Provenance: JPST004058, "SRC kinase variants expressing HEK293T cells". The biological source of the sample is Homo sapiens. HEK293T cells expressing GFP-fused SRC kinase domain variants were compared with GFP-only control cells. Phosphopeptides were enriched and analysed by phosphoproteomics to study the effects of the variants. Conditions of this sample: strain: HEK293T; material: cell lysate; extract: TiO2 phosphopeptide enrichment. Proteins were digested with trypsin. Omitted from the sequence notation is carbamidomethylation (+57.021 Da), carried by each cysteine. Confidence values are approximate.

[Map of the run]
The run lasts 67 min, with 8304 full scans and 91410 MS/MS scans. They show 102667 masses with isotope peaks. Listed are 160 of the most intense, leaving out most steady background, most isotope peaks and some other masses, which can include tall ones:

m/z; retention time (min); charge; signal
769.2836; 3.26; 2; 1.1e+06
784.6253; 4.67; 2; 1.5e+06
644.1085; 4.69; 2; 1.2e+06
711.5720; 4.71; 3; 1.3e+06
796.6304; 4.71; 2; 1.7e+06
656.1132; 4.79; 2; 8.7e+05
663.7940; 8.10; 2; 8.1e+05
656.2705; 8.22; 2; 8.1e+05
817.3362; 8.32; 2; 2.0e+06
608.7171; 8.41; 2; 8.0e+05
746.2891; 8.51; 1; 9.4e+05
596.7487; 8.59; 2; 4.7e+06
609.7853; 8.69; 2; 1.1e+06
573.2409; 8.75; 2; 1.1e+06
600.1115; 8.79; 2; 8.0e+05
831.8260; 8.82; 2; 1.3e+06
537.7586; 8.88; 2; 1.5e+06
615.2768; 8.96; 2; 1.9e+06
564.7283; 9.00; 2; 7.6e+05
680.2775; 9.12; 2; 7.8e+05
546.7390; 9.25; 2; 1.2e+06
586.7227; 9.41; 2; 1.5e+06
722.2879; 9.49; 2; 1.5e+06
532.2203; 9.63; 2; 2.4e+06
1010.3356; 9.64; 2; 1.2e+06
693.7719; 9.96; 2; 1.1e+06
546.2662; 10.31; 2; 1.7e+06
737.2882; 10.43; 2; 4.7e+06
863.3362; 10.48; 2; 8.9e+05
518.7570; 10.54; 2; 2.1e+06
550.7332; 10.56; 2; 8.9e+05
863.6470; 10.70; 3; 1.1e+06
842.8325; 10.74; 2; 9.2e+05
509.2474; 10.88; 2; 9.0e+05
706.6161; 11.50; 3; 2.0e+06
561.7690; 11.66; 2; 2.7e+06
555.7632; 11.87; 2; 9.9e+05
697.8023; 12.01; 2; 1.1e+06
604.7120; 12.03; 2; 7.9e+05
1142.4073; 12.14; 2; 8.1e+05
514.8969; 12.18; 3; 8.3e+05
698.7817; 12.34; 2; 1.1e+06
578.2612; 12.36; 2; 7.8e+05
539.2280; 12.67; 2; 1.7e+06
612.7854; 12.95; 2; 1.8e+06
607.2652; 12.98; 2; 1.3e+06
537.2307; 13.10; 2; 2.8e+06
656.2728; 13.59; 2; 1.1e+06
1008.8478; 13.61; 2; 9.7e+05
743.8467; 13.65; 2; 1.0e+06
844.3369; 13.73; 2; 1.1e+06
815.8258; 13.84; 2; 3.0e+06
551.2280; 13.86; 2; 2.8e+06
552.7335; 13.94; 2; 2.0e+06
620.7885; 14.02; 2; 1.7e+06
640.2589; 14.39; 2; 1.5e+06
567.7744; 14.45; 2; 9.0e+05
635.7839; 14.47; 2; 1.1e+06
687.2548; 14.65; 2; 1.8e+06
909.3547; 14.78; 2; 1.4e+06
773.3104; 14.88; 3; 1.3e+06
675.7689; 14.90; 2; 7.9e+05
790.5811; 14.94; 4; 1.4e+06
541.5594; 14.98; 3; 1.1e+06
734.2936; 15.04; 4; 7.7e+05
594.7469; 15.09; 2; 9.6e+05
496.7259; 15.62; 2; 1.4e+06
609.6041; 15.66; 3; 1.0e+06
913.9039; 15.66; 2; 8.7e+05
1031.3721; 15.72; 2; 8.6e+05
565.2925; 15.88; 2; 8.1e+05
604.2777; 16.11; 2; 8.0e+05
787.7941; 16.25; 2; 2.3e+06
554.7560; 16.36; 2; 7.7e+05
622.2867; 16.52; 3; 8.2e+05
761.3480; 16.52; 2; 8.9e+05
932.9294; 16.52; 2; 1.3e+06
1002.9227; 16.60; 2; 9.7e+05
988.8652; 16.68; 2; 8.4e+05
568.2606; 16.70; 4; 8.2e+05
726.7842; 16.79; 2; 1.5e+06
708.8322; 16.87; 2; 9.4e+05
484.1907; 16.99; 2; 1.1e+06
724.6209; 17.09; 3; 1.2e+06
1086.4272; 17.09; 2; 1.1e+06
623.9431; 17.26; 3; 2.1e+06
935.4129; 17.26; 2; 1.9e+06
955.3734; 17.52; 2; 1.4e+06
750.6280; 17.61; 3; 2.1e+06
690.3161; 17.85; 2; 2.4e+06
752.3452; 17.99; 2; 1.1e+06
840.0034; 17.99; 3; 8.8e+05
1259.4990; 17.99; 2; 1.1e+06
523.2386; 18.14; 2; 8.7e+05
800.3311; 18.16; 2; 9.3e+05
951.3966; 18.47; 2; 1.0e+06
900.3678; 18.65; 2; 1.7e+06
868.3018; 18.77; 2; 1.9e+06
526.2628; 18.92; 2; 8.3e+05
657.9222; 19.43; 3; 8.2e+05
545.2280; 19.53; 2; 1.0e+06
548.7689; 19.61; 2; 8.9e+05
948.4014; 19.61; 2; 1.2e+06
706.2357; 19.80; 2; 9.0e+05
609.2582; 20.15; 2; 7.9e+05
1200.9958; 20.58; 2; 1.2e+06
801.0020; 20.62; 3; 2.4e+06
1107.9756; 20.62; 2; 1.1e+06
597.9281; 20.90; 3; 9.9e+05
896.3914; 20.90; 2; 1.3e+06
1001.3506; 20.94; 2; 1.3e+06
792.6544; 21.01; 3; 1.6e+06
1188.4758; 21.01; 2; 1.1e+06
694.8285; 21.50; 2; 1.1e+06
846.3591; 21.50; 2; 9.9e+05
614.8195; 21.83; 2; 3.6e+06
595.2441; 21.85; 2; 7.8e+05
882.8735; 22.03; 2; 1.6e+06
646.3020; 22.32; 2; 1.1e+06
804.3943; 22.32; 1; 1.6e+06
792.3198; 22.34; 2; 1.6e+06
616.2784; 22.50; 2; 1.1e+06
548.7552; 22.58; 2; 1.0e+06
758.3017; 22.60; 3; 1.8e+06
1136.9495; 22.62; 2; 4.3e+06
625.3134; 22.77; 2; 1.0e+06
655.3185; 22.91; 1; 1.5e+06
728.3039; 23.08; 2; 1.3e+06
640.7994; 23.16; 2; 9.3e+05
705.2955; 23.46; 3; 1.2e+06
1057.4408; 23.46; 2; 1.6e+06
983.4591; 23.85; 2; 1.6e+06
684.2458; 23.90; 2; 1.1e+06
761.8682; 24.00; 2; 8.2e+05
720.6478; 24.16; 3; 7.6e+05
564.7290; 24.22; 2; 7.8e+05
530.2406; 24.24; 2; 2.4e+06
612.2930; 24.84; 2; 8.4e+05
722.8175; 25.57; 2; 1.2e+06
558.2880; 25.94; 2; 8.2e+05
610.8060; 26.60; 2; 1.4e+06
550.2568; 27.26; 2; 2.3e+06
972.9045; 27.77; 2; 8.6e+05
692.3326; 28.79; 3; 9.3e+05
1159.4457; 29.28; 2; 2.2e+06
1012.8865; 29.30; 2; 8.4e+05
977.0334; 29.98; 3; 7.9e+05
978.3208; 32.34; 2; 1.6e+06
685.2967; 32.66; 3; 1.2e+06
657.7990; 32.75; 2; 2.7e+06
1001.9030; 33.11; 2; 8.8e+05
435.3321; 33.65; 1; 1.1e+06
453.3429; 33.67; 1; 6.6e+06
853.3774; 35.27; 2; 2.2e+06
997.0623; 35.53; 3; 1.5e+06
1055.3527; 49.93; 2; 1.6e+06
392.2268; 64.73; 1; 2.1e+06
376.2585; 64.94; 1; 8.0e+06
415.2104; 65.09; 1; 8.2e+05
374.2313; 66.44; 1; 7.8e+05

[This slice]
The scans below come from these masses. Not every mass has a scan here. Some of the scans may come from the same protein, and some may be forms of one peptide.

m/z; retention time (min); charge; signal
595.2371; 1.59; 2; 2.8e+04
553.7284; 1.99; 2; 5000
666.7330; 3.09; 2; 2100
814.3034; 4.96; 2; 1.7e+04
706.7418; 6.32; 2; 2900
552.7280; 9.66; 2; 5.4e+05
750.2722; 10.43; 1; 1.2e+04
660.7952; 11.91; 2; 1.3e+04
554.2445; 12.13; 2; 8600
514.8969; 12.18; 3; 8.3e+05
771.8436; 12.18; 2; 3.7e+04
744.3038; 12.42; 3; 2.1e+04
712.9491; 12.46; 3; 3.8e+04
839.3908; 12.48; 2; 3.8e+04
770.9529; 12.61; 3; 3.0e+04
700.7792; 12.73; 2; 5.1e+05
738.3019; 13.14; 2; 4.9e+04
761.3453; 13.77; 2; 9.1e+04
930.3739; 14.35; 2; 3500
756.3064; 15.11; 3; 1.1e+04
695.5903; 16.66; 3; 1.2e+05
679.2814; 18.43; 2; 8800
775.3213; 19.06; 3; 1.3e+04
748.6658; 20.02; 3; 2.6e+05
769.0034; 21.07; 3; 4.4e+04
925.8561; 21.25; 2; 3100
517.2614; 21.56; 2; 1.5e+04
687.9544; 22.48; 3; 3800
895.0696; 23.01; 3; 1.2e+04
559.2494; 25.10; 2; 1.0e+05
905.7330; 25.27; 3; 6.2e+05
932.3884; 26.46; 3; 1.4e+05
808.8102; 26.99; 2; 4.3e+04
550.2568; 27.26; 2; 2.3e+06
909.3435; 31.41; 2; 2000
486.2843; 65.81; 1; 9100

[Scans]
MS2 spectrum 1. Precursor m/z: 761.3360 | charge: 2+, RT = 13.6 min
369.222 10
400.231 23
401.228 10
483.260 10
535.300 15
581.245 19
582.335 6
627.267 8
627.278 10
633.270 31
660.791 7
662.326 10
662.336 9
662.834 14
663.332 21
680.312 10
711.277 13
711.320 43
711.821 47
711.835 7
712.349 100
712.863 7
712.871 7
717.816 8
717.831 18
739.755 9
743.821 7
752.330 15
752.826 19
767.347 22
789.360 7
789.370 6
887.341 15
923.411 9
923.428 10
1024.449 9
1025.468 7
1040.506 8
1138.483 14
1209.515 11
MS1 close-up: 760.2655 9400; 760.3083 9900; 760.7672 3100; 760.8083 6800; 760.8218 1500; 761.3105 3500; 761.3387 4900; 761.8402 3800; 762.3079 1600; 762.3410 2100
Best candidate: SPQANEQSVT[+79.9663]PQR (prob. 0.99)
Fragment assignments: y3 at 400.231, y4 at 581.245, y5-H3PO4 at 582.335, b6 at 627.278, y11-NH3++ at 660.791, y5 at 680.312, p-H3PO4++ at 712.349, y12++ at 717.816, p-H2O++ at 752.330, p-NH3++ at 752.826, y6 at 767.347, b9-H2O at 923.428, y8 at 1024.449, y9-H3PO4 at 1040.506, y9 at 1138.483, y10 at 1209.515

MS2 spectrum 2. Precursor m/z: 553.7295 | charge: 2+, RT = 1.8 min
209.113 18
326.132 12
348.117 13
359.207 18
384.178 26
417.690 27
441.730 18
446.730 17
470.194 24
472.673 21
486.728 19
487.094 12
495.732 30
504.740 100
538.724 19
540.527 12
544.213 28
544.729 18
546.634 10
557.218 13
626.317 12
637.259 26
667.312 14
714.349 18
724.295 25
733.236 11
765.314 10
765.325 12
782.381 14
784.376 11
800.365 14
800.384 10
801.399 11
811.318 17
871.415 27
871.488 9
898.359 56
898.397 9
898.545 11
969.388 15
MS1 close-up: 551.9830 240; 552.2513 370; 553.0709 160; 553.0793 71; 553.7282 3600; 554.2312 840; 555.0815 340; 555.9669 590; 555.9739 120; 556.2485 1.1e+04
Best candidate: HASSSPES[+79.9663]PK (prob. 0.95)
Fragment assignments: b5 at 470.194, p-H3PO4++ at 504.740, p-H2O++ at 544.729, y6-H3PO4 at 626.317, y5 at 637.259, y6 at 724.295, b8-H3PO4 at 765.314, y8-H3PO4 at 800.384, y7 at 811.318, y9-H3PO4 at 871.415, y8 at 898.359, y9 at 969.388

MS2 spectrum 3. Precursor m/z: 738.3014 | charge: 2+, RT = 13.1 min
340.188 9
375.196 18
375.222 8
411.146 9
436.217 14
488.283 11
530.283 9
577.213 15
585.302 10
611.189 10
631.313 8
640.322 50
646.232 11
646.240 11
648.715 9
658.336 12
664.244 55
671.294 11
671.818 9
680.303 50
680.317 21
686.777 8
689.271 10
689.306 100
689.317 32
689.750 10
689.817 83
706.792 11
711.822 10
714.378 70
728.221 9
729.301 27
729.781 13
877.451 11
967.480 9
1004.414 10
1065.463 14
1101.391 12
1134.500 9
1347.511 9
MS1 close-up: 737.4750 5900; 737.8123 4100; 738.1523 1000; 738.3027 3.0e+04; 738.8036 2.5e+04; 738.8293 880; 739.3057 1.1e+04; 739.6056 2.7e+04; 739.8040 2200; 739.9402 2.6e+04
Best candidate: SRS[+79.9663]PSS[+79.9663]PELNNK (prob. 0.45); else SRS[+79.9663]PS[+79.9663]SPELNNK (prob. 0.25); else S[+79.9663]RSPSS[+79.9663]PELNNK (prob. 0.10); else S[+79.9663]RSPS[+79.9663]SPELNNK (prob. 0.05)
Fragment assignments for the first candidate: internal-PEL at 340.188, y3 at 375.196, b3 at 411.146, y4 at 488.283, b5-H2O at 577.213, b6-H3PO4 at 664.244, p-H3PO4++ at 689.306, y6 at 714.378, p-H2O++ at 729.301, p-NH3++ at 729.781, y9-H3PO4 at 967.480, y9 at 1065.463, b9 at 1101.391, y10-H3PO4 at 1134.500

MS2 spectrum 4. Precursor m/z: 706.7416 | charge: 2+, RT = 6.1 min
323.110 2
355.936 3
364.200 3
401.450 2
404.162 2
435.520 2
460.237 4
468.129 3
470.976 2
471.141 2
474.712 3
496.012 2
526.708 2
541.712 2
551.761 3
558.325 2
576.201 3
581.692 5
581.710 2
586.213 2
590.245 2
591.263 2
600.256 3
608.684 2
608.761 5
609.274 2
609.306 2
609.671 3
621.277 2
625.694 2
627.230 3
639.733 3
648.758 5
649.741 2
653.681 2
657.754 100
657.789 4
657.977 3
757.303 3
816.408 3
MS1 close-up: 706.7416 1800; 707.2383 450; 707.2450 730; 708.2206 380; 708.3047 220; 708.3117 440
Best candidate: YS[+79.9663]HSGSSS[+79.9663]PDTK (prob. 0.35); else YSHS[+79.9663]GSSS[+79.9663]PDTK (prob. 0.10); else YS[+79.9663]HSGSS[+79.9663]SPDTK (prob. 0.05); else Y[+79.9663]SHSGSSS[+79.9663]PDTK (prob. 0.05)
Fragment assignments for the first candidate: y4 at 460.237, b3 at 468.129, y10++ at 541.712, y5 at 627.230, p-H3PO4++ at 657.754

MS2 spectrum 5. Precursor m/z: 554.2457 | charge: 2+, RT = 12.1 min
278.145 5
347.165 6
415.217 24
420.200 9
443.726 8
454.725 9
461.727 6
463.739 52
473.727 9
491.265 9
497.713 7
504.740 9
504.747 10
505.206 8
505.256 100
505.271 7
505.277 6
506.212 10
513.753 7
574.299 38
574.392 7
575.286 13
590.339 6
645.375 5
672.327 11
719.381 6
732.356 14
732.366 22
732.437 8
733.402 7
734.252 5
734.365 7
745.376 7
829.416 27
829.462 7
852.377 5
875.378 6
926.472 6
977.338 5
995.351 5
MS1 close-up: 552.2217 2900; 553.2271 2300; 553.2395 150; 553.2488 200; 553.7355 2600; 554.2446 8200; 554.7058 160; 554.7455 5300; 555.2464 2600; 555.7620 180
Best candidate: T[+79.9663]PPSAPSQSR (prob. 0.90)
Fragment assignments: b3-H3PO4 at 278.145, y8++ at 415.217, y9++ at 463.739, p-H3PO4++ at 505.256, y5 at 574.299, y7 at 732.366, y8 at 829.416, y9 at 926.472

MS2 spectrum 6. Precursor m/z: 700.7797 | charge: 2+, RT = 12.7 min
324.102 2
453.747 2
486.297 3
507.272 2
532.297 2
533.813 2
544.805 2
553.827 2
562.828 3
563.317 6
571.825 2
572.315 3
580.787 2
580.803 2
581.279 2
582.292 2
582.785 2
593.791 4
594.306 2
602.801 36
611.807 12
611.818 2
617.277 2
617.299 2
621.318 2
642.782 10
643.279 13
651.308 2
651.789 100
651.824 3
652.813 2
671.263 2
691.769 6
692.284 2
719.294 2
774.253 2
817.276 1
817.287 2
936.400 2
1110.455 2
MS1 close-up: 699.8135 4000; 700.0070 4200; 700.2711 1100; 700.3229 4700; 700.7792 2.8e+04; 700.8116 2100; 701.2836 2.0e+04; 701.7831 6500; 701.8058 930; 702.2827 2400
Best candidate: S[+79.9663]RS[+79.9663]RTS[+79.9663]PITR (prob. 0.10); else S[+79.9663]RSRT[+79.9663]S[+79.9663]PITR (prob. 0.10)
Fragment assignments for the first candidate: b2 at 324.102, y4 at 486.297, y9++ at 617.277, p-H3PO4++ at 651.789, p-H2O++ at 691.769, b6-H3PO4 at 817.276

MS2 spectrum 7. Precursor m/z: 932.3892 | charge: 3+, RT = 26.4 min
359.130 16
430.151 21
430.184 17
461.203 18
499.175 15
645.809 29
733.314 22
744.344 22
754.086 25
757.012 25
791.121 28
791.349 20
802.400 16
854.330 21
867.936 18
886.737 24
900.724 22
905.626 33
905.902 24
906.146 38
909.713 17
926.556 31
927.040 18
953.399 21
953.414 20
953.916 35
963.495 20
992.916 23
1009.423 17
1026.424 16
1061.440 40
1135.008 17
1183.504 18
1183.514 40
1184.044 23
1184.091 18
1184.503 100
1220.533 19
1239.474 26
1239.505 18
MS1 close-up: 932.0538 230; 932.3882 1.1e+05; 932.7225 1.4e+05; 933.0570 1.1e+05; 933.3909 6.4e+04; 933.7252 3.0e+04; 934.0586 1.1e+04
Best candidate: GEGDAPFSEPGTTSTQRPS[+79.9663]S[+79.9663]PETATK (prob. 0.10); else GEGDAPFSEPGTTS[+79.9663]TQRPSS[+79.9663]PETATK (prob. 0.10); else GEGDAPFSEPGTTSTQRPSS[+79.9663]PET[+79.9663]ATK (prob. 0.05)
Fragment assignments for the first candidate: b5 at 430.151, y17++ at 953.399, y18-NH3++ at 1009.423, b11-H2O at 1026.424, y19++ at 1061.440, y21++ at 1183.504

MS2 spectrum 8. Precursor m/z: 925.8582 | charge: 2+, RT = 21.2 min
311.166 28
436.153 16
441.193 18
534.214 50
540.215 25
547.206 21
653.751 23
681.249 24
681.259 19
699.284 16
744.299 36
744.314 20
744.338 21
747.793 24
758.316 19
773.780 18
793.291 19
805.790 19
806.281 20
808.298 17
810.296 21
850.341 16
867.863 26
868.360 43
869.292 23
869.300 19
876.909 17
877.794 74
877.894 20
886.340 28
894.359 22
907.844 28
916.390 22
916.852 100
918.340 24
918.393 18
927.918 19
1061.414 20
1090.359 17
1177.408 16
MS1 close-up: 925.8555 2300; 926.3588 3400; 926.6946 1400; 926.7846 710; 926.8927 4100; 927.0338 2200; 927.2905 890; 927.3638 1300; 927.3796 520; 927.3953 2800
Best candidate: QLSESESS[+79.9663]LEM[+15.9949]DDER (prob. 0.80); else QLSESES[+79.9663]SLEM[+15.9949]DDER (prob. 0.10)
Fragment assignments for the first candidate: b3-H2O at 311.166, b4-NH3 at 441.193, y4 at 534.214, y9-H3PO4++ at 540.215, y5 at 681.249, b7-NH3 at 744.299, y6 at 810.296, p-H2O++ at 916.852, y8 at 1090.359, y9 at 1177.408

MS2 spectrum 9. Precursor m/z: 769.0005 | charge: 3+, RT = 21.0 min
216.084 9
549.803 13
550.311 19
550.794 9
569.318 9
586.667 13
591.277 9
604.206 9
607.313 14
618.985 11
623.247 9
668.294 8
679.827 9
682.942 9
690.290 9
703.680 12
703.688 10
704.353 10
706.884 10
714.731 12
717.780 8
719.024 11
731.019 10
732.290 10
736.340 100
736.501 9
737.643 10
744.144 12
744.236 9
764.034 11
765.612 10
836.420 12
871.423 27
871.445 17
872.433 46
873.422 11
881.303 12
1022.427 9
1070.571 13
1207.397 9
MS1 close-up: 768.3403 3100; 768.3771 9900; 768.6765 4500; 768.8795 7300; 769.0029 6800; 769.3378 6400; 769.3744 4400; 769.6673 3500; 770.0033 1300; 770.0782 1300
Best candidate: S[+79.9663]RSGS[+79.9663]SQELDVKPSASPQER (prob. 0.10); else S[+79.9663]RSGSS[+79.9663]QELDVKPSASPQER (prob. 0.10); else S[+79.9663]RS[+79.9663]GSSQELDVKPSASPQER (prob. 0.10); else SRSGS[+79.9663]S[+79.9663]QELDVKPSASPQER (prob. 0.10)
Fragment assignments for the first candidate: y10++ at 549.803, b10++ at 604.206, y11++ at 607.313, b12++ at 717.780, p-H3PO4+++ at 736.340, y8 at 871.423, b8-H3PO4 at 881.303, b10 at 1207.397

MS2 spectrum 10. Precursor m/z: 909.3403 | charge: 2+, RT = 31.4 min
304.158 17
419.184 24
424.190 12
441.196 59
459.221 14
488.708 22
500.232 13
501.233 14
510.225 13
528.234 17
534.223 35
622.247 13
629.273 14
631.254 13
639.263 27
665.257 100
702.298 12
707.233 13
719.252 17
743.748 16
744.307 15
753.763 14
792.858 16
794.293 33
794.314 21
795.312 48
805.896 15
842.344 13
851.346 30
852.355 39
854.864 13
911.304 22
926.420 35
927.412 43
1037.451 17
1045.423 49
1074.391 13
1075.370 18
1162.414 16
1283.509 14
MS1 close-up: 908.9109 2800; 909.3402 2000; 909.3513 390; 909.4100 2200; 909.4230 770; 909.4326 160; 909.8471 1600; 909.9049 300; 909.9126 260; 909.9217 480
Best candidate: [-17.0265]-QLSESESS[+79.9663]LEMDDER (prob. 0.95)
Fragment assignments: y2 at 304.158, y3 at 419.184, b4 at 441.196, y8-H3PO4++ at 488.708, a5 at 500.232, b5-H2O at 510.225, b5 at 528.234, y4 at 534.223, b6-H2O at 639.263, y5 at 665.257, b7 at 744.307, y12++ at 753.763, y6 at 794.293, b8 at 911.304, b9-H3PO4 at 926.420, y8 at 1074.391

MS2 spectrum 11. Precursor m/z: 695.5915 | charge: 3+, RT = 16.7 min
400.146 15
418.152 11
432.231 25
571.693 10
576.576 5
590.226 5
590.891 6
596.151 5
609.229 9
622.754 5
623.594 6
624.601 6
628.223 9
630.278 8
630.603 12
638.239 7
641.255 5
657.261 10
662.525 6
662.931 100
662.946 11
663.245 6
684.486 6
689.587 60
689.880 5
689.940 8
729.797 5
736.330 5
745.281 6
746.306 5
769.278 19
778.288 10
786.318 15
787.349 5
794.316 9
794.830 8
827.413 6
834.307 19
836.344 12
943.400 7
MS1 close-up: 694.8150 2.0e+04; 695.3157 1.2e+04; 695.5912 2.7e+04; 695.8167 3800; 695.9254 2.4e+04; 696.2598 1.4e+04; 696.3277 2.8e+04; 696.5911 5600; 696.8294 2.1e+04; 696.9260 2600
Best candidate: no confident match

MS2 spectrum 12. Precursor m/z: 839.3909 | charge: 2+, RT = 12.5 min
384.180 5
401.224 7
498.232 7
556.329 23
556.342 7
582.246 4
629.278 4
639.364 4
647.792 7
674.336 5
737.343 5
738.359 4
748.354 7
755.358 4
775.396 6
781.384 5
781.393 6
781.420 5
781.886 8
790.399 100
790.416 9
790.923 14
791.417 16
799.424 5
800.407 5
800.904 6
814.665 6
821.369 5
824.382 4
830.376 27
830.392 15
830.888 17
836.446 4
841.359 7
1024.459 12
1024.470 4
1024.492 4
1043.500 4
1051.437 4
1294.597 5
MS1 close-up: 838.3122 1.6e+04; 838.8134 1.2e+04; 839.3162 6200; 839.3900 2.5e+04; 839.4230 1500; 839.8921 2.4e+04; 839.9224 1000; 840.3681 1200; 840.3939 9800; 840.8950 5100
Against scan 1, this peptide measures about 156.11 Da heavier. Moved by the same mass: scan 1's y3 to 556.329 (y4 here), y4 to 737.343 (y5 here), y9 to 1294.597 (y10 here).
Best candidate: SPQANEQSVT[+79.9663]PQRR (prob. 0.70)
Fragment assignments: b5 at 498.232, y4 at 556.329, y5-H3PO4 at 639.364, y10++ at 647.792, y5 at 737.343, p-H3PO4++ at 790.399, p-H2O++ at 830.376, p-NH3++ at 830.888, b10-H3PO4 at 1024.470, y10 at 1294.597

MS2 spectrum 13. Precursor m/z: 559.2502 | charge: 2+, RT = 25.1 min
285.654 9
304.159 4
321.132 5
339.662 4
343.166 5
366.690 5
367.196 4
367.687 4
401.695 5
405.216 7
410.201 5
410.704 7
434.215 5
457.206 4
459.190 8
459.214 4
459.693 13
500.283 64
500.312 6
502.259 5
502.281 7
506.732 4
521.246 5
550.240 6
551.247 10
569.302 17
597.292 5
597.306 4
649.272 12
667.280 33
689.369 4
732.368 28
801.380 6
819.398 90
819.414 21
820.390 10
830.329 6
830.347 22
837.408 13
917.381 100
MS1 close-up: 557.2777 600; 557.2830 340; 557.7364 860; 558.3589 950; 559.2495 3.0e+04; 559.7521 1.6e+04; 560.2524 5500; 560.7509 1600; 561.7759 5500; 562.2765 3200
Best candidate: SLSYS[+79.9663]PVER (prob. 0.99)
Fragment assignments: y2 at 304.159, y6-H3PO4++ at 366.690, y7-H3PO4++ at 410.201, y7++ at 459.190, y4 at 500.283, y8-H2O++ at 506.732, p-H2O++ at 550.240, y5-H3PO4 at 569.302, y5-H2O at 649.272, y5 at 667.280, y6-H3PO4 at 732.368, y7-H3PO4 at 819.398, y6 at 830.347, y7 at 917.381

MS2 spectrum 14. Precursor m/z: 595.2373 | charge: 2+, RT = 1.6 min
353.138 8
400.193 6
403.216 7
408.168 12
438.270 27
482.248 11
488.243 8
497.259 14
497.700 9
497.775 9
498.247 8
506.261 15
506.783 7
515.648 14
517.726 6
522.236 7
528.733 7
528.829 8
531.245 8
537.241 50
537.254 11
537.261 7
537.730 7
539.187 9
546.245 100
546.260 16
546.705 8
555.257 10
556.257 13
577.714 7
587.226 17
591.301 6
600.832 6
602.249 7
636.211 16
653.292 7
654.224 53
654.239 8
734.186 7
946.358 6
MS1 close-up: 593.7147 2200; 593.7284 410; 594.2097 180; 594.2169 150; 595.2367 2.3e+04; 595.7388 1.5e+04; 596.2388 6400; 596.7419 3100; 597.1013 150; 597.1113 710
Best candidate: S[+79.9663]RSSSS[+79.9663]PPPK (prob. 0.15); else SRSS[+79.9663]SS[+79.9663]PPPK (prob. 0.15); else SRS[+79.9663]SSS[+79.9663]PPPK (prob. 0.15)
Fragment assignments for the first candidate: b4-H3PO4 at 400.193, y4 at 438.270, p-H3PO4++ at 546.245, b6-H3PO4 at 654.224, b6-H2O at 734.186

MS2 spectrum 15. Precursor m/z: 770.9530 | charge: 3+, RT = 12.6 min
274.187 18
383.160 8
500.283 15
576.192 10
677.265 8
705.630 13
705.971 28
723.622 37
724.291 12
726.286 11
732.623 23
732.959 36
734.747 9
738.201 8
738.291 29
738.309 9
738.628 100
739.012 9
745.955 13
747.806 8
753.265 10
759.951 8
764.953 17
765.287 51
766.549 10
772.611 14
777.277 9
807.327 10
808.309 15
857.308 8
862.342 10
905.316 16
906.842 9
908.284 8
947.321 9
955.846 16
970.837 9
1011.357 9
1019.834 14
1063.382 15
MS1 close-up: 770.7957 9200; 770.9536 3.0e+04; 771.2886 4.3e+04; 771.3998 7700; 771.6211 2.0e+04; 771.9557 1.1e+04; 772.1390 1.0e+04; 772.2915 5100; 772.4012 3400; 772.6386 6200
Best candidate: GQSQTS[+79.9663]PDHRSDTS[+79.9663]S[+79.9663]PEVR (prob. 0.20); else GQSQTS[+79.9663]PDHRS[+79.9663]DTSS[+79.9663]PEVR (prob. 0.15); else GQSQTSPDHRS[+79.9663]DTS[+79.9663]S[+79.9663]PEVR (prob. 0.10); else GQSQTS[+79.9663]PDHRSDT[+79.9663]SS[+79.9663]PEVR (prob. 0.10)
Fragment assignments for the first candidate: y2 at 274.187, y4 at 500.283, p-H3PO4+++ at 738.291, p-H2O+++ at 764.953, y14++ at 905.316, y15-NH3++ at 947.321, y15++ at 955.846, y16-NH3++ at 1011.357, y17++ at 1063.382

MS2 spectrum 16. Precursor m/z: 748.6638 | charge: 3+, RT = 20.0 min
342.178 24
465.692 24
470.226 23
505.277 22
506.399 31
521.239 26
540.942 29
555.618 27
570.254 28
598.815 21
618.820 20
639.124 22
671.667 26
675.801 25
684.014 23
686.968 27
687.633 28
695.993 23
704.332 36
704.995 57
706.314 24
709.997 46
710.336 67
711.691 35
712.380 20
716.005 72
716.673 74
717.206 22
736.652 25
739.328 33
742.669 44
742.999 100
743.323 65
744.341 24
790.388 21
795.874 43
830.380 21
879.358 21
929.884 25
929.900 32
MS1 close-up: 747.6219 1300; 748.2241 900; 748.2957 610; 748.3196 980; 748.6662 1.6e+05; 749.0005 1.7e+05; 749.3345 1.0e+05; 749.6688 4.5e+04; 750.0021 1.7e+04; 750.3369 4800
Best candidate: QGSITS[+79.9663]PQANEQSVT[+79.9663]PQRR (prob. 0.55); else QGSITS[+79.9663]PQANEQS[+79.9663]VTPQRR (prob. 0.35)
Fragment assignments for the first candidate: b5-NH3 at 470.226, y10-H3PO4++ at 598.815, y17+++ at 686.968, p-H3PO4+++ at 716.005, p-H2O+++ at 742.669, p-NH3+++ at 742.999, y13++ at 795.874, y14-H3PO4++ at 830.380, b8 at 879.358, y15++ at 929.900

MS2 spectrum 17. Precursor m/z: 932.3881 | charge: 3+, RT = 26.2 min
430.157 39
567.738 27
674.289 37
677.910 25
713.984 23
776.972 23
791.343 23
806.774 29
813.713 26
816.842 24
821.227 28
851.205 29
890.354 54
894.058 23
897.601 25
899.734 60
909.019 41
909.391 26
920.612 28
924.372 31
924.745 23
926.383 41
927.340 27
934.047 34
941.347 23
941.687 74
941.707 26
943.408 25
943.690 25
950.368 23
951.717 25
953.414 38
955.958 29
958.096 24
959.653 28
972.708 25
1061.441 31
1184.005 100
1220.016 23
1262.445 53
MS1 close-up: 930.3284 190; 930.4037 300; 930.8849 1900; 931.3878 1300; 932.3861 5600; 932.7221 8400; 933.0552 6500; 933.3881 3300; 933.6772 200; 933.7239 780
Best candidate: GEGDAPFSEPGTTSTQRPS[+79.9663]S[+79.9663]PETATK (prob. 0.15); else GEGDAPFSEPGTTS[+79.9663]TQRPSS[+79.9663]PETATK (prob. 0.10); else GEGDAPFSEPGTTSTQRPSS[+79.9663]PET[+79.9663]ATK (prob. 0.05)
Fragment assignments for the first candidate: b5 at 430.157, y14-H2O++ at 816.842, b9 at 890.354, p-H3PO4+++ at 899.734, p-H2O+++ at 926.383, y19++ at 1061.441

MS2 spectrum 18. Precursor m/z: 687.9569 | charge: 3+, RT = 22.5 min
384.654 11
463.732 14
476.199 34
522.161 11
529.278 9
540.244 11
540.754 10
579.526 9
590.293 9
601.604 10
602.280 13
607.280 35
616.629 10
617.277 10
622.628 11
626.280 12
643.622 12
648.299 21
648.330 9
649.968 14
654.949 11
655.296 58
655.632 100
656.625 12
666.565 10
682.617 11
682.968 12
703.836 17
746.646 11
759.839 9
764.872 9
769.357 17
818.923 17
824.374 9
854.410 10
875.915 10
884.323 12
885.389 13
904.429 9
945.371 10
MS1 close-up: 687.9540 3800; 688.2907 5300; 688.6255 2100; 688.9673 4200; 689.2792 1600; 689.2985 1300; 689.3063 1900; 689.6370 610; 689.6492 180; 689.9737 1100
Best candidate: S[+79.9663]GSSQELDVKPSAS[+79.9663]PQER (prob. 0.35); else SGS[+79.9663]SQELDVKPSAS[+79.9663]PQER (prob. 0.25); else SGSS[+79.9663]QELDVKPSAS[+79.9663]PQER (prob. 0.20)
Fragment assignments for the first candidate: y8++ at 476.199, internal-S[+79.9663]PQE at 522.161, y4 at 529.278, y9++ at 540.244, p-H3PO4+++ at 655.296, p-H3PO4+++ M+1 at 655.632, y12++ at 703.836, y13-NH3++ at 759.839, y15++ at 875.915, b9-H3PO4 at 885.389

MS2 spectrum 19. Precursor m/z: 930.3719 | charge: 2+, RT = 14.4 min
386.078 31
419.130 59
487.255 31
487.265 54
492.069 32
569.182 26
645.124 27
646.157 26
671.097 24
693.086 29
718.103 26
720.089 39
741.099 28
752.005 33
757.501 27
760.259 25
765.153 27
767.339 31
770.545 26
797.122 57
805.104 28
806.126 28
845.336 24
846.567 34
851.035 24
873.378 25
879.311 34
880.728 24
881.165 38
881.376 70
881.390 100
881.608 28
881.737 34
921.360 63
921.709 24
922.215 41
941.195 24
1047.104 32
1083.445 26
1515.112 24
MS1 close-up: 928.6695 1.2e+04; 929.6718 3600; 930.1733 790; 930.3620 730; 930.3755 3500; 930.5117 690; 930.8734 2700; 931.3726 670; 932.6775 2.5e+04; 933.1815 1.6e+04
Best candidate: GGGSCSGSAGGGGSGS[+79.9663]LPSQR (prob. 0.35); else GGGSCSGSAGGGGS[+79.9663]GSLPSQR (prob. 0.15); else GGGSCSGS[+79.9663]AGGGGSGSLPSQR (prob. 0.05)
Fragment assignments for the first candidate: b5 at 419.130, y4 at 487.265, b10-H2O at 760.259, y6 at 767.339, p-H3PO4++ at 881.376, p-H2O++ at 921.360

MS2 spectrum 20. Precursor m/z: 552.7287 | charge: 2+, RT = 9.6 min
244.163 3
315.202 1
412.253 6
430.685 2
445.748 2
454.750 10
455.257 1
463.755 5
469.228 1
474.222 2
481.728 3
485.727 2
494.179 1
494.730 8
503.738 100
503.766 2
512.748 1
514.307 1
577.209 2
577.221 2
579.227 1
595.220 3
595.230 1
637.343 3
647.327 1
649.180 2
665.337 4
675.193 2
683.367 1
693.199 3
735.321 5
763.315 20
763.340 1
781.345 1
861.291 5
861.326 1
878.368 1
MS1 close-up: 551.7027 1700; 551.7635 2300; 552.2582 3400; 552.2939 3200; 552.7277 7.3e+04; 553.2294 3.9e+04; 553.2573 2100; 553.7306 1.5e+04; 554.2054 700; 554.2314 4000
Best candidate: S[+79.9663]RS[+79.9663]TTPAPK (prob. 0.55); else S[+79.9663]RSTT[+79.9663]PAPK (prob. 0.25); else S[+79.9663]RST[+79.9663]TPAPK (prob. 0.20)
Fragment assignments for the first candidate: y2 at 244.163, y3 at 315.202, y4 at 412.253, b8-H3PO4++ at 430.685, y8++ at 469.228, b4-H3PO4 at 494.179, p-H3PO4++ at 503.738, b5-H3PO4 at 595.220, b5-H2O at 675.193, y7-H3PO4 at 683.367, b5 at 693.199, b7-H3PO4 at 763.315, y7-H2O at 763.340, y7 at 781.345, b7 at 861.291

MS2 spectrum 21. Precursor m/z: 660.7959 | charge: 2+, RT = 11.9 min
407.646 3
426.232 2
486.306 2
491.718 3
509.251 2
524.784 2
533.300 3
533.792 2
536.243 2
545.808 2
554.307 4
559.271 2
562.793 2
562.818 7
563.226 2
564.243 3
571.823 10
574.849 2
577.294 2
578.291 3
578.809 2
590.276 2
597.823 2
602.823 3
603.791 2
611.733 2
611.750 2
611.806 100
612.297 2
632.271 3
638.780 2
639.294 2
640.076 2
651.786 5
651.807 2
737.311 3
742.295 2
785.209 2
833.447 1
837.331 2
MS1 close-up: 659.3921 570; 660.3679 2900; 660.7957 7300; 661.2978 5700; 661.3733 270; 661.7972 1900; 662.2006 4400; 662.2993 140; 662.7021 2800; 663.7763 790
Best candidate: S[+79.9663]RSRTS[+79.9663]PITR (prob. 0.40); else S[+79.9663]RS[+79.9663]RTSPITR (prob. 0.05); else SRS[+79.9663]RTS[+79.9663]PITR (prob. 0.05)
Fragment assignments for the first candidate: y4 at 486.306, y9++ at 577.294, p-H3PO4++ at 611.806, p-H2O++ at 651.786, b6-H3PO4 at 737.311

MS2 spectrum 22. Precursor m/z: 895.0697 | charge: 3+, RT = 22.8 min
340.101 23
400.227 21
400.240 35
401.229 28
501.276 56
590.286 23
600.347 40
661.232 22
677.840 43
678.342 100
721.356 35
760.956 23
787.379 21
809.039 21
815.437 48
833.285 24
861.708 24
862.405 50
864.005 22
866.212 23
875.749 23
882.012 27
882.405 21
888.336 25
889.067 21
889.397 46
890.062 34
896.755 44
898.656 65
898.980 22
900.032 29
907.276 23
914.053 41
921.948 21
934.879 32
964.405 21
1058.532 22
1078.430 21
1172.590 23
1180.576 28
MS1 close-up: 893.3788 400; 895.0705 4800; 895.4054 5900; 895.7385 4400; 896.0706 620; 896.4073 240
Best candidate: S[+79.9663]GT[+79.9663]PPRQGSITSPQANEQSVTPQR (prob. 0.30); else SGT[+79.9663]PPRQGS[+79.9663]ITSPQANEQSVTPQR (prob. 0.15); else S[+79.9663]GTPPRQGS[+79.9663]ITSPQANEQSVTPQR (prob. 0.15); else SGT[+79.9663]PPRQGSITS[+79.9663]PQANEQSVTPQR (prob. 0.10)
Fragment assignments for the first candidate: y3 at 400.227, y4 at 501.276, y5 at 600.347, y12++ at 677.840, y13++ at 721.356, y7 at 815.437, p-H3PO4+++ at 862.405, p-H2O+++ at 889.067, p-NH3+++ at 889.397, b17++ at 934.879, y9 at 1058.532

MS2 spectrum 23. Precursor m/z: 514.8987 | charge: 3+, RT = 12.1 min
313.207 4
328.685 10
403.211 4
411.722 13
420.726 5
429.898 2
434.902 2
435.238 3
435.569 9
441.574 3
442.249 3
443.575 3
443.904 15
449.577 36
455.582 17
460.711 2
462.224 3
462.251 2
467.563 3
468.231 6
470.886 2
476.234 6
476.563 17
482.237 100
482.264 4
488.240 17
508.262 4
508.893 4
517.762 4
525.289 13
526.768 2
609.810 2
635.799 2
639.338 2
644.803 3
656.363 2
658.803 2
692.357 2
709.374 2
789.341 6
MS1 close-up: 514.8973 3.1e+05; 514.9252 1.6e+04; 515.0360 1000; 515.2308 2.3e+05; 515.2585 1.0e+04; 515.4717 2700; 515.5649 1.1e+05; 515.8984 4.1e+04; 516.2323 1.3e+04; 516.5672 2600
Best candidate: RRET[+79.9663]PS[+79.9663]PRPMR (prob. 0.99)
Fragment assignments: b2 at 313.207, y5++ at 328.685, y3 at 403.211, y7-H3PO4++ at 411.722, b3 at 442.249, y7++ at 460.711, p-H3PO4+++ at 482.237, p-H2O+++ at 508.893, b4-H3PO4 at 525.289, b10-H3PO4++ at 635.799, y5-NH3 at 639.338, y10-H3PO4++ at 644.803, y5 at 656.363, b6-H3PO4 at 789.341

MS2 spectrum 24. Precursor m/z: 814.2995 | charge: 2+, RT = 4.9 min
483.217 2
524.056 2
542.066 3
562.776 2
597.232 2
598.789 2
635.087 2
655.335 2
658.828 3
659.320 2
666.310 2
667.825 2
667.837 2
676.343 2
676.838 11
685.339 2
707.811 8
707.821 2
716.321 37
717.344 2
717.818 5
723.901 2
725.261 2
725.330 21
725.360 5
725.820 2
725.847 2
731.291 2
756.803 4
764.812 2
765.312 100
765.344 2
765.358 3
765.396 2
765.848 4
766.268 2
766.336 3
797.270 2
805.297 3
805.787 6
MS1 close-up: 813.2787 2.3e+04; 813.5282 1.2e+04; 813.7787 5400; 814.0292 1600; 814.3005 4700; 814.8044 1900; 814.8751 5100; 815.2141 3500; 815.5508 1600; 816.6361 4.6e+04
Best candidate: RGGS[+79.9663]GY[+79.9663]HSRS[+79.9663]PAR (prob. 0.15); else RGGSGY[+79.9663]HS[+79.9663]RS[+79.9663]PAR (prob. 0.15); else RGGS[+79.9663]GYHS[+79.9663]RS[+79.9663]PAR (prob. 0.10)
Fragment assignments for the first candidate: y5 at 666.310, p-H3PO4++ at 765.312, p-H2O++ at 805.297, p-NH3++ at 805.787

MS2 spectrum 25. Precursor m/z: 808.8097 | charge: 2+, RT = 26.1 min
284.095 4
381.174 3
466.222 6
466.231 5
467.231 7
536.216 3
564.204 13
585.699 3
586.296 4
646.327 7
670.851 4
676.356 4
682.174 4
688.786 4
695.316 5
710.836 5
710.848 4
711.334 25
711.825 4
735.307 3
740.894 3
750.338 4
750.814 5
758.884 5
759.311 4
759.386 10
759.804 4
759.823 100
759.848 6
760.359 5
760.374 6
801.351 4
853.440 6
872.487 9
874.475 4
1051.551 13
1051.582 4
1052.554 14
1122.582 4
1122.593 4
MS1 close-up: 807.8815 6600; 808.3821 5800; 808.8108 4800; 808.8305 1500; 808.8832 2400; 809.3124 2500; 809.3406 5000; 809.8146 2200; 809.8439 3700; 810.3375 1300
Best candidate: S[+79.9663]RSS[+79.9663]S[+79.9663]PVTELASR (prob. 0.20); else S[+79.9663]RS[+79.9663]SS[+79.9663]PVTELASR (prob. 0.15); else SRS[+79.9663]S[+79.9663]S[+79.9663]PVTELASR (prob. 0.10); else S[+79.9663]RS[+79.9663]S[+79.9663]SPVTELASR (prob. 0.05)
Fragment assignments for the first candidate: y6 at 676.356, p-H3PO4++ at 759.823, y8 at 872.487

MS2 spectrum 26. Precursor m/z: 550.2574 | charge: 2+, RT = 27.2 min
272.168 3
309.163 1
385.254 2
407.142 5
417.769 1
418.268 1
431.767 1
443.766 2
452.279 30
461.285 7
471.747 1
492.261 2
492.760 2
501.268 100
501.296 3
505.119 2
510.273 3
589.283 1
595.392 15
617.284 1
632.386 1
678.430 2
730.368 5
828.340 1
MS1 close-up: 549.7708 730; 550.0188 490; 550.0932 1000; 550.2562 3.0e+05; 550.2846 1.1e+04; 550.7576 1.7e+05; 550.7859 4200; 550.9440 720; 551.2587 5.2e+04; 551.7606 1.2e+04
Best candidate: S[+79.9663]RT[+79.9663]PLLPR (prob. 0.99)
Fragment assignments: y2 at 272.168, y3 at 385.254, b3-H3PO4 at 407.142, y7-H3PO4++ at 417.769, y7-H3PO4++ M+1 at 418.268, p-H3PO4++ at 501.268, b3 at 505.119, y5 at 595.392, b5-H3PO4 at 617.284, y6-H3PO4 at 678.430, b6-H3PO4 at 730.368, b6 at 828.340

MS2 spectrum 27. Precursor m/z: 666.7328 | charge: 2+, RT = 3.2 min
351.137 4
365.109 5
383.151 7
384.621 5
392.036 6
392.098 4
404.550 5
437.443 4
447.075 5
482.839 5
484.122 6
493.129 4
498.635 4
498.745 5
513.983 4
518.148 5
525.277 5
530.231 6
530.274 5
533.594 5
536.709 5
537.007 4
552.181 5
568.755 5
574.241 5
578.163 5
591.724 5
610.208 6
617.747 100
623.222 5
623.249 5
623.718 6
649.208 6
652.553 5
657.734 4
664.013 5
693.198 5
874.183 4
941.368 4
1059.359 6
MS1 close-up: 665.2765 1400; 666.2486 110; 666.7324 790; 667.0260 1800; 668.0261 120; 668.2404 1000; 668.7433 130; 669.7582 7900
Best candidate: S[+79.9663]HSGSSSPS[+79.9663]PSR (prob. 0.25); else SHS[+79.9663]GSSSPS[+79.9663]PSR (prob. 0.15); else S[+79.9663]HSGSSSPSPS[+79.9663]R (prob. 0.15); else SHS[+79.9663]GSSSPSPS[+79.9663]R (prob. 0.10)
Fragment assignments for the first candidate: b4-H3PO4 at 351.137, b3 at 392.098, b5-H2O at 518.148, y5-H3PO4 at 525.277, y11-H2O++ at 574.241, p-H3PO4++ at 617.747, y5 at 623.249, p-H2O++ at 657.734, y9 at 941.368

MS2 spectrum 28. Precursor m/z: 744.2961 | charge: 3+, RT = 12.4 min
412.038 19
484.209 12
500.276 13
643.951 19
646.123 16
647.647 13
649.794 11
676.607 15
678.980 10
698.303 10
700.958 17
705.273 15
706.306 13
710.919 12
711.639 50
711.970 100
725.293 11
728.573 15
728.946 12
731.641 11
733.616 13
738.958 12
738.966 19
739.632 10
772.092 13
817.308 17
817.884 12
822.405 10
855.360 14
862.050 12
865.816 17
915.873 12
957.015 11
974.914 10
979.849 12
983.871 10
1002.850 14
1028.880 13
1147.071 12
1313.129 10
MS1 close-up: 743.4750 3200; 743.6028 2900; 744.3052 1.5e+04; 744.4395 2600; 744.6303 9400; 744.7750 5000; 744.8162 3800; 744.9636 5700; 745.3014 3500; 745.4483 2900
Best candidate: GQSQTS[+79.9663]PDHRSDTSS[+79.9663]PEVR (prob. 0.25); else GQS[+79.9663]QTSPDHRSDTSS[+79.9663]PEVR (prob. 0.10); else GQSQTSPDHRS[+79.9663]DTSS[+79.9663]PEVR (prob. 0.05); else GQSQT[+79.9663]SPDHRSDTSS[+79.9663]PEVR (prob. 0.05)
Fragment assignments for the first candidate: b5-H2O at 484.209, y4 at 500.276, p-H3PO4+++ at 711.639, p-H3PO4+++ M+1 at 711.970, y18+++ at 725.293, b15-H3PO4++ at 817.308, y7 at 855.360, y15++ at 915.873, b18++ at 1028.880

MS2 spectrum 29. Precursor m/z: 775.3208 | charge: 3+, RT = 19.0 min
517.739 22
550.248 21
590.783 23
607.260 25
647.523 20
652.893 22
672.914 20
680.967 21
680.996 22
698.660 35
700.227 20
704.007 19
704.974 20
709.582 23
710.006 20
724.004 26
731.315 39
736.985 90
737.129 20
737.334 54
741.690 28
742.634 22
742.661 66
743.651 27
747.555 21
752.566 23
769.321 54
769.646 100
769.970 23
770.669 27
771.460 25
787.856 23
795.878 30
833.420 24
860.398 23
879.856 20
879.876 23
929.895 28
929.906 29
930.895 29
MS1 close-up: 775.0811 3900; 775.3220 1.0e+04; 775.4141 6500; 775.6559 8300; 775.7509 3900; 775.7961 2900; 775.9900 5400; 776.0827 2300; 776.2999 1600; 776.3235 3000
Best candidate: unknown

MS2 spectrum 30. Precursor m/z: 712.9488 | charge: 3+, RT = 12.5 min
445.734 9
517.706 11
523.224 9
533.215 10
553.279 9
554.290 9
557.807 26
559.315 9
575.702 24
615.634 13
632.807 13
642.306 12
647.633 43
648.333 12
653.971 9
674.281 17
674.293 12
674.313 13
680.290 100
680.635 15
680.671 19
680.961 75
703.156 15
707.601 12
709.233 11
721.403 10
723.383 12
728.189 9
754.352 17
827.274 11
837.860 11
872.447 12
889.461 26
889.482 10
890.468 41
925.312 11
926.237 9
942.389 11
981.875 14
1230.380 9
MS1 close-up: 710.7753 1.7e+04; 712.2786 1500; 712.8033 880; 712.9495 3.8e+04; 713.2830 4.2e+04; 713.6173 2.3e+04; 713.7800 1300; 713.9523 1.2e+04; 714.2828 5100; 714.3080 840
Best candidate: HASS[+79.9663]S[+79.9663]PES[+79.9663]PKPAPAPGSHR (prob. 0.25); else HAS[+79.9663]SS[+79.9663]PES[+79.9663]PKPAPAPGSHR (prob. 0.20)
Fragment assignments for the first candidate: y5 at 553.279, y11++ at 557.807, b10-H3PO4++ at 575.702, y12-NH3++ at 632.807, p-H3PO4+++ at 680.290, y14++ at 754.352, y15++ at 837.860, y9-NH3 at 872.447, y9 at 889.461, b18++ at 981.875, b10-H2O at 1230.380

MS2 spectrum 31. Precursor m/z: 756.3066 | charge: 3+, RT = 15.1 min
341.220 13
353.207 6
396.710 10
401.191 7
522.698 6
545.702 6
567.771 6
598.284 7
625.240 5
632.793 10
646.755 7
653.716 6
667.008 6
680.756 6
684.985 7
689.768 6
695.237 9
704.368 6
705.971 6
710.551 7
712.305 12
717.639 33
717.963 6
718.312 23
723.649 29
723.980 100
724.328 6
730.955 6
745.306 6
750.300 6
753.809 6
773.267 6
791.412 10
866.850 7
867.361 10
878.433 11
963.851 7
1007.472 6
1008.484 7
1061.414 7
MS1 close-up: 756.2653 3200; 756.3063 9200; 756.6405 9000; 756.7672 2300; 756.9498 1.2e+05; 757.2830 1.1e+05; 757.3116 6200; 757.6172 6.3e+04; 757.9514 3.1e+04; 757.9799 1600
Best candidate: GRGPS[+79.9663]PEGSS[+79.9663]STESSPEHPPK (prob. 0.60); else GRGPS[+79.9663]PEGSSS[+79.9663]TESSPEHPPK (prob. 0.20); else GRGPS[+79.9663]PEGS[+79.9663]SSTESSPEHPPK (prob. 0.10)
Fragment assignments for the first candidate: y3 at 341.220, y11++ at 598.284, y12-H3PO4++ at 632.793, b14-H3PO4++ at 689.768, b13++ at 695.237, y6 at 704.368, p-H3PO4+++ at 723.649, y14-NH3++ at 745.306, p-H2O+++ at 750.300, y14++ at 753.809, b15-H2O++ at 773.267, y7 at 791.412, y16++ at 866.850, y8 at 878.433, b18++ at 963.851, y9 at 1007.472, y9 M+1 at 1008.484, b11-H3PO4 at 1061.414

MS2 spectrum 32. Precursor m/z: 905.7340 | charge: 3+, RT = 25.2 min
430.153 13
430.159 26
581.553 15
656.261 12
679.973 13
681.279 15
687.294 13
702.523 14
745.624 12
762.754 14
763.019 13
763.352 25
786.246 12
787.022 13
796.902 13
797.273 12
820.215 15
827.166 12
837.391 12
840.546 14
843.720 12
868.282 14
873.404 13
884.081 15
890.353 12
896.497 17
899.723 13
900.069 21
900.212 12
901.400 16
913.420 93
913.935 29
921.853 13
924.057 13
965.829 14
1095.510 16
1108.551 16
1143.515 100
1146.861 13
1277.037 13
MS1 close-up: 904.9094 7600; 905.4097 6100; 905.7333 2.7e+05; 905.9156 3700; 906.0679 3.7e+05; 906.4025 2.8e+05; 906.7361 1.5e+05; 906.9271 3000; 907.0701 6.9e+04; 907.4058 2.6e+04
Best candidate: GEGDAPFSEPGTTSTQRPSS[+79.9663]PETATK (prob. 0.35); else GEGDAPFSEPGTTSTQRPS[+79.9663]SPETATK (prob. 0.05)
Fragment assignments for the first candidate: b5 at 430.159, b7-H2O at 656.261, b9 at 890.353, p-H2O+++ at 899.723, p-NH3+++ at 900.069, y17++ at 913.420, y21++ at 1143.515

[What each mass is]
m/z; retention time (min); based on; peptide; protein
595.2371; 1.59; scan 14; S[+79.9663]RSSSS[+79.9663]PPPK (only a guess); SRRM2, if the peptide is right
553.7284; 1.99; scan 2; HASSSPES[+79.9663]PK; SRRM2
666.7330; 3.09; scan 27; S[+79.9663]HSGSSSPS[+79.9663]PSR (only a guess); SRRM2, if the peptide is right
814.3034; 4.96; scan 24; RGGS[+79.9663]GY[+79.9663]HSRS[+79.9663]PAR (only a guess); SRRM2, if the peptide is right
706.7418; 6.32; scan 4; YS[+79.9663]HSGSSS[+79.9663]PDTK (only a guess); SRRM2, if the peptide is right
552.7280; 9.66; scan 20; S[+79.9663]RS[+79.9663]TTPAPK (site uncertain); SRRM2
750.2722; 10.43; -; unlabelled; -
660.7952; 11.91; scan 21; S[+79.9663]RSRTS[+79.9663]PITR (only a guess); SRRM2, if the peptide is right
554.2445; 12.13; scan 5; T[+79.9663]PPSAPSQSR; SRRM2
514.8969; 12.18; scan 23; RRET[+79.9663]PS[+79.9663]PRPMR; SRRM2
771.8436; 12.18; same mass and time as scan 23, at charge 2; RRET[+79.9663]PS[+79.9663]PRPMR; SRRM2
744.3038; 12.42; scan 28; GQSQTS[+79.9663]PDHRSDTSS[+79.9663]PEVR (only a guess); SRRM2, if the peptide is right
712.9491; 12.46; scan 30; HASS[+79.9663]S[+79.9663]PES[+79.9663]PKPAPAPGSHR (only a guess); SRRM2, if the peptide is right
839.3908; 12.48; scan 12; SPQANEQSVT[+79.9663]PQRR (uncertain); SRRM2, if the peptide is right
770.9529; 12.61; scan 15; GQSQTS[+79.9663]PDHRSDTS[+79.9663]S[+79.9663]PEVR (only a guess); SRRM2, if the peptide is right
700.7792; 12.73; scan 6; S[+79.9663]RS[+79.9663]RTS[+79.9663]PITR (only a guess); SRRM2, if the peptide is right
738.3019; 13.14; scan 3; SRS[+79.9663]PSS[+79.9663]PELNNK (site uncertain); SRRM2
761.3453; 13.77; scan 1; SPQANEQSVT[+79.9663]PQR; SRRM2
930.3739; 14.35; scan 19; GGGSCSGSAGGGGSGS[+79.9663]LPSQR (only a guess); CASC3, if the peptide is right
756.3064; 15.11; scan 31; GRGPS[+79.9663]PEGSS[+79.9663]STESSPEHPPK (site uncertain); SRRM2
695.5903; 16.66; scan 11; unlabelled; -
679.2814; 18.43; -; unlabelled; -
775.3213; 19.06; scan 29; unlabelled; -
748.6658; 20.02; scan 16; QGSITS[+79.9663]PQANEQSVT[+79.9663]PQRR (site uncertain); SRRM2
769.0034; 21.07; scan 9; S[+79.9663]RSGS[+79.9663]SQELDVKPSASPQER (only a guess); SRRM2, if the peptide is right
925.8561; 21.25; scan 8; QLSESESS[+79.9663]LEM[+15.9949]DDER (site uncertain); CCDC6
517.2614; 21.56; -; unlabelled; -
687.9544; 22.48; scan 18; S[+79.9663]GSSQELDVKPSAS[+79.9663]PQER (only a guess); SRRM2, if the peptide is right
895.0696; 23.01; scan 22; S[+79.9663]GT[+79.9663]PPRQGSITSPQANEQSVTPQR (only a guess); SRRM2, if the peptide is right
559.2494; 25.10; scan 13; SLSYS[+79.9663]PVER; SRRM2
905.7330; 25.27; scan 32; GEGDAPFSEPGTTSTQRPSS[+79.9663]PETATK (only a guess); SRRM2, if the peptide is right
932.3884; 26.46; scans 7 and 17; GEGDAPFSEPGTTSTQRPS[+79.9663]S[+79.9663]PETATK (only a guess); SRRM2, if the peptide is right
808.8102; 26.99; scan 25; S[+79.9663]RSS[+79.9663]S[+79.9663]PVTELASR (only a guess); SRRM2, if the peptide is right
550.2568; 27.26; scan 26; S[+79.9663]RT[+79.9663]PLLPR; SRRM2
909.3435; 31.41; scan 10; [-17.0265]-QLSESESS[+79.9663]LEMDDER; CCDC6
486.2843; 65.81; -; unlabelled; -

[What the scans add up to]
- Scans 1, 2, 3, 5, 13, 16, 20, 23, 26 and 31: 10 peptides of Serine/arginine repetitive matrix protein 2 (SRRM2, Q9UQ35). These scans cover residues 248-256, 433-442, 852-870, 1497-1508, 1644-1664, 2032-2039, 2409-2418, 2690-2698 and 2735-2745 of its 2752 residues. Scans 4, 6, 7, 9, 12, 14, 15, 17, 18, 21, 22, 24, 25, 27, 28, 30 and 32 may belong here too.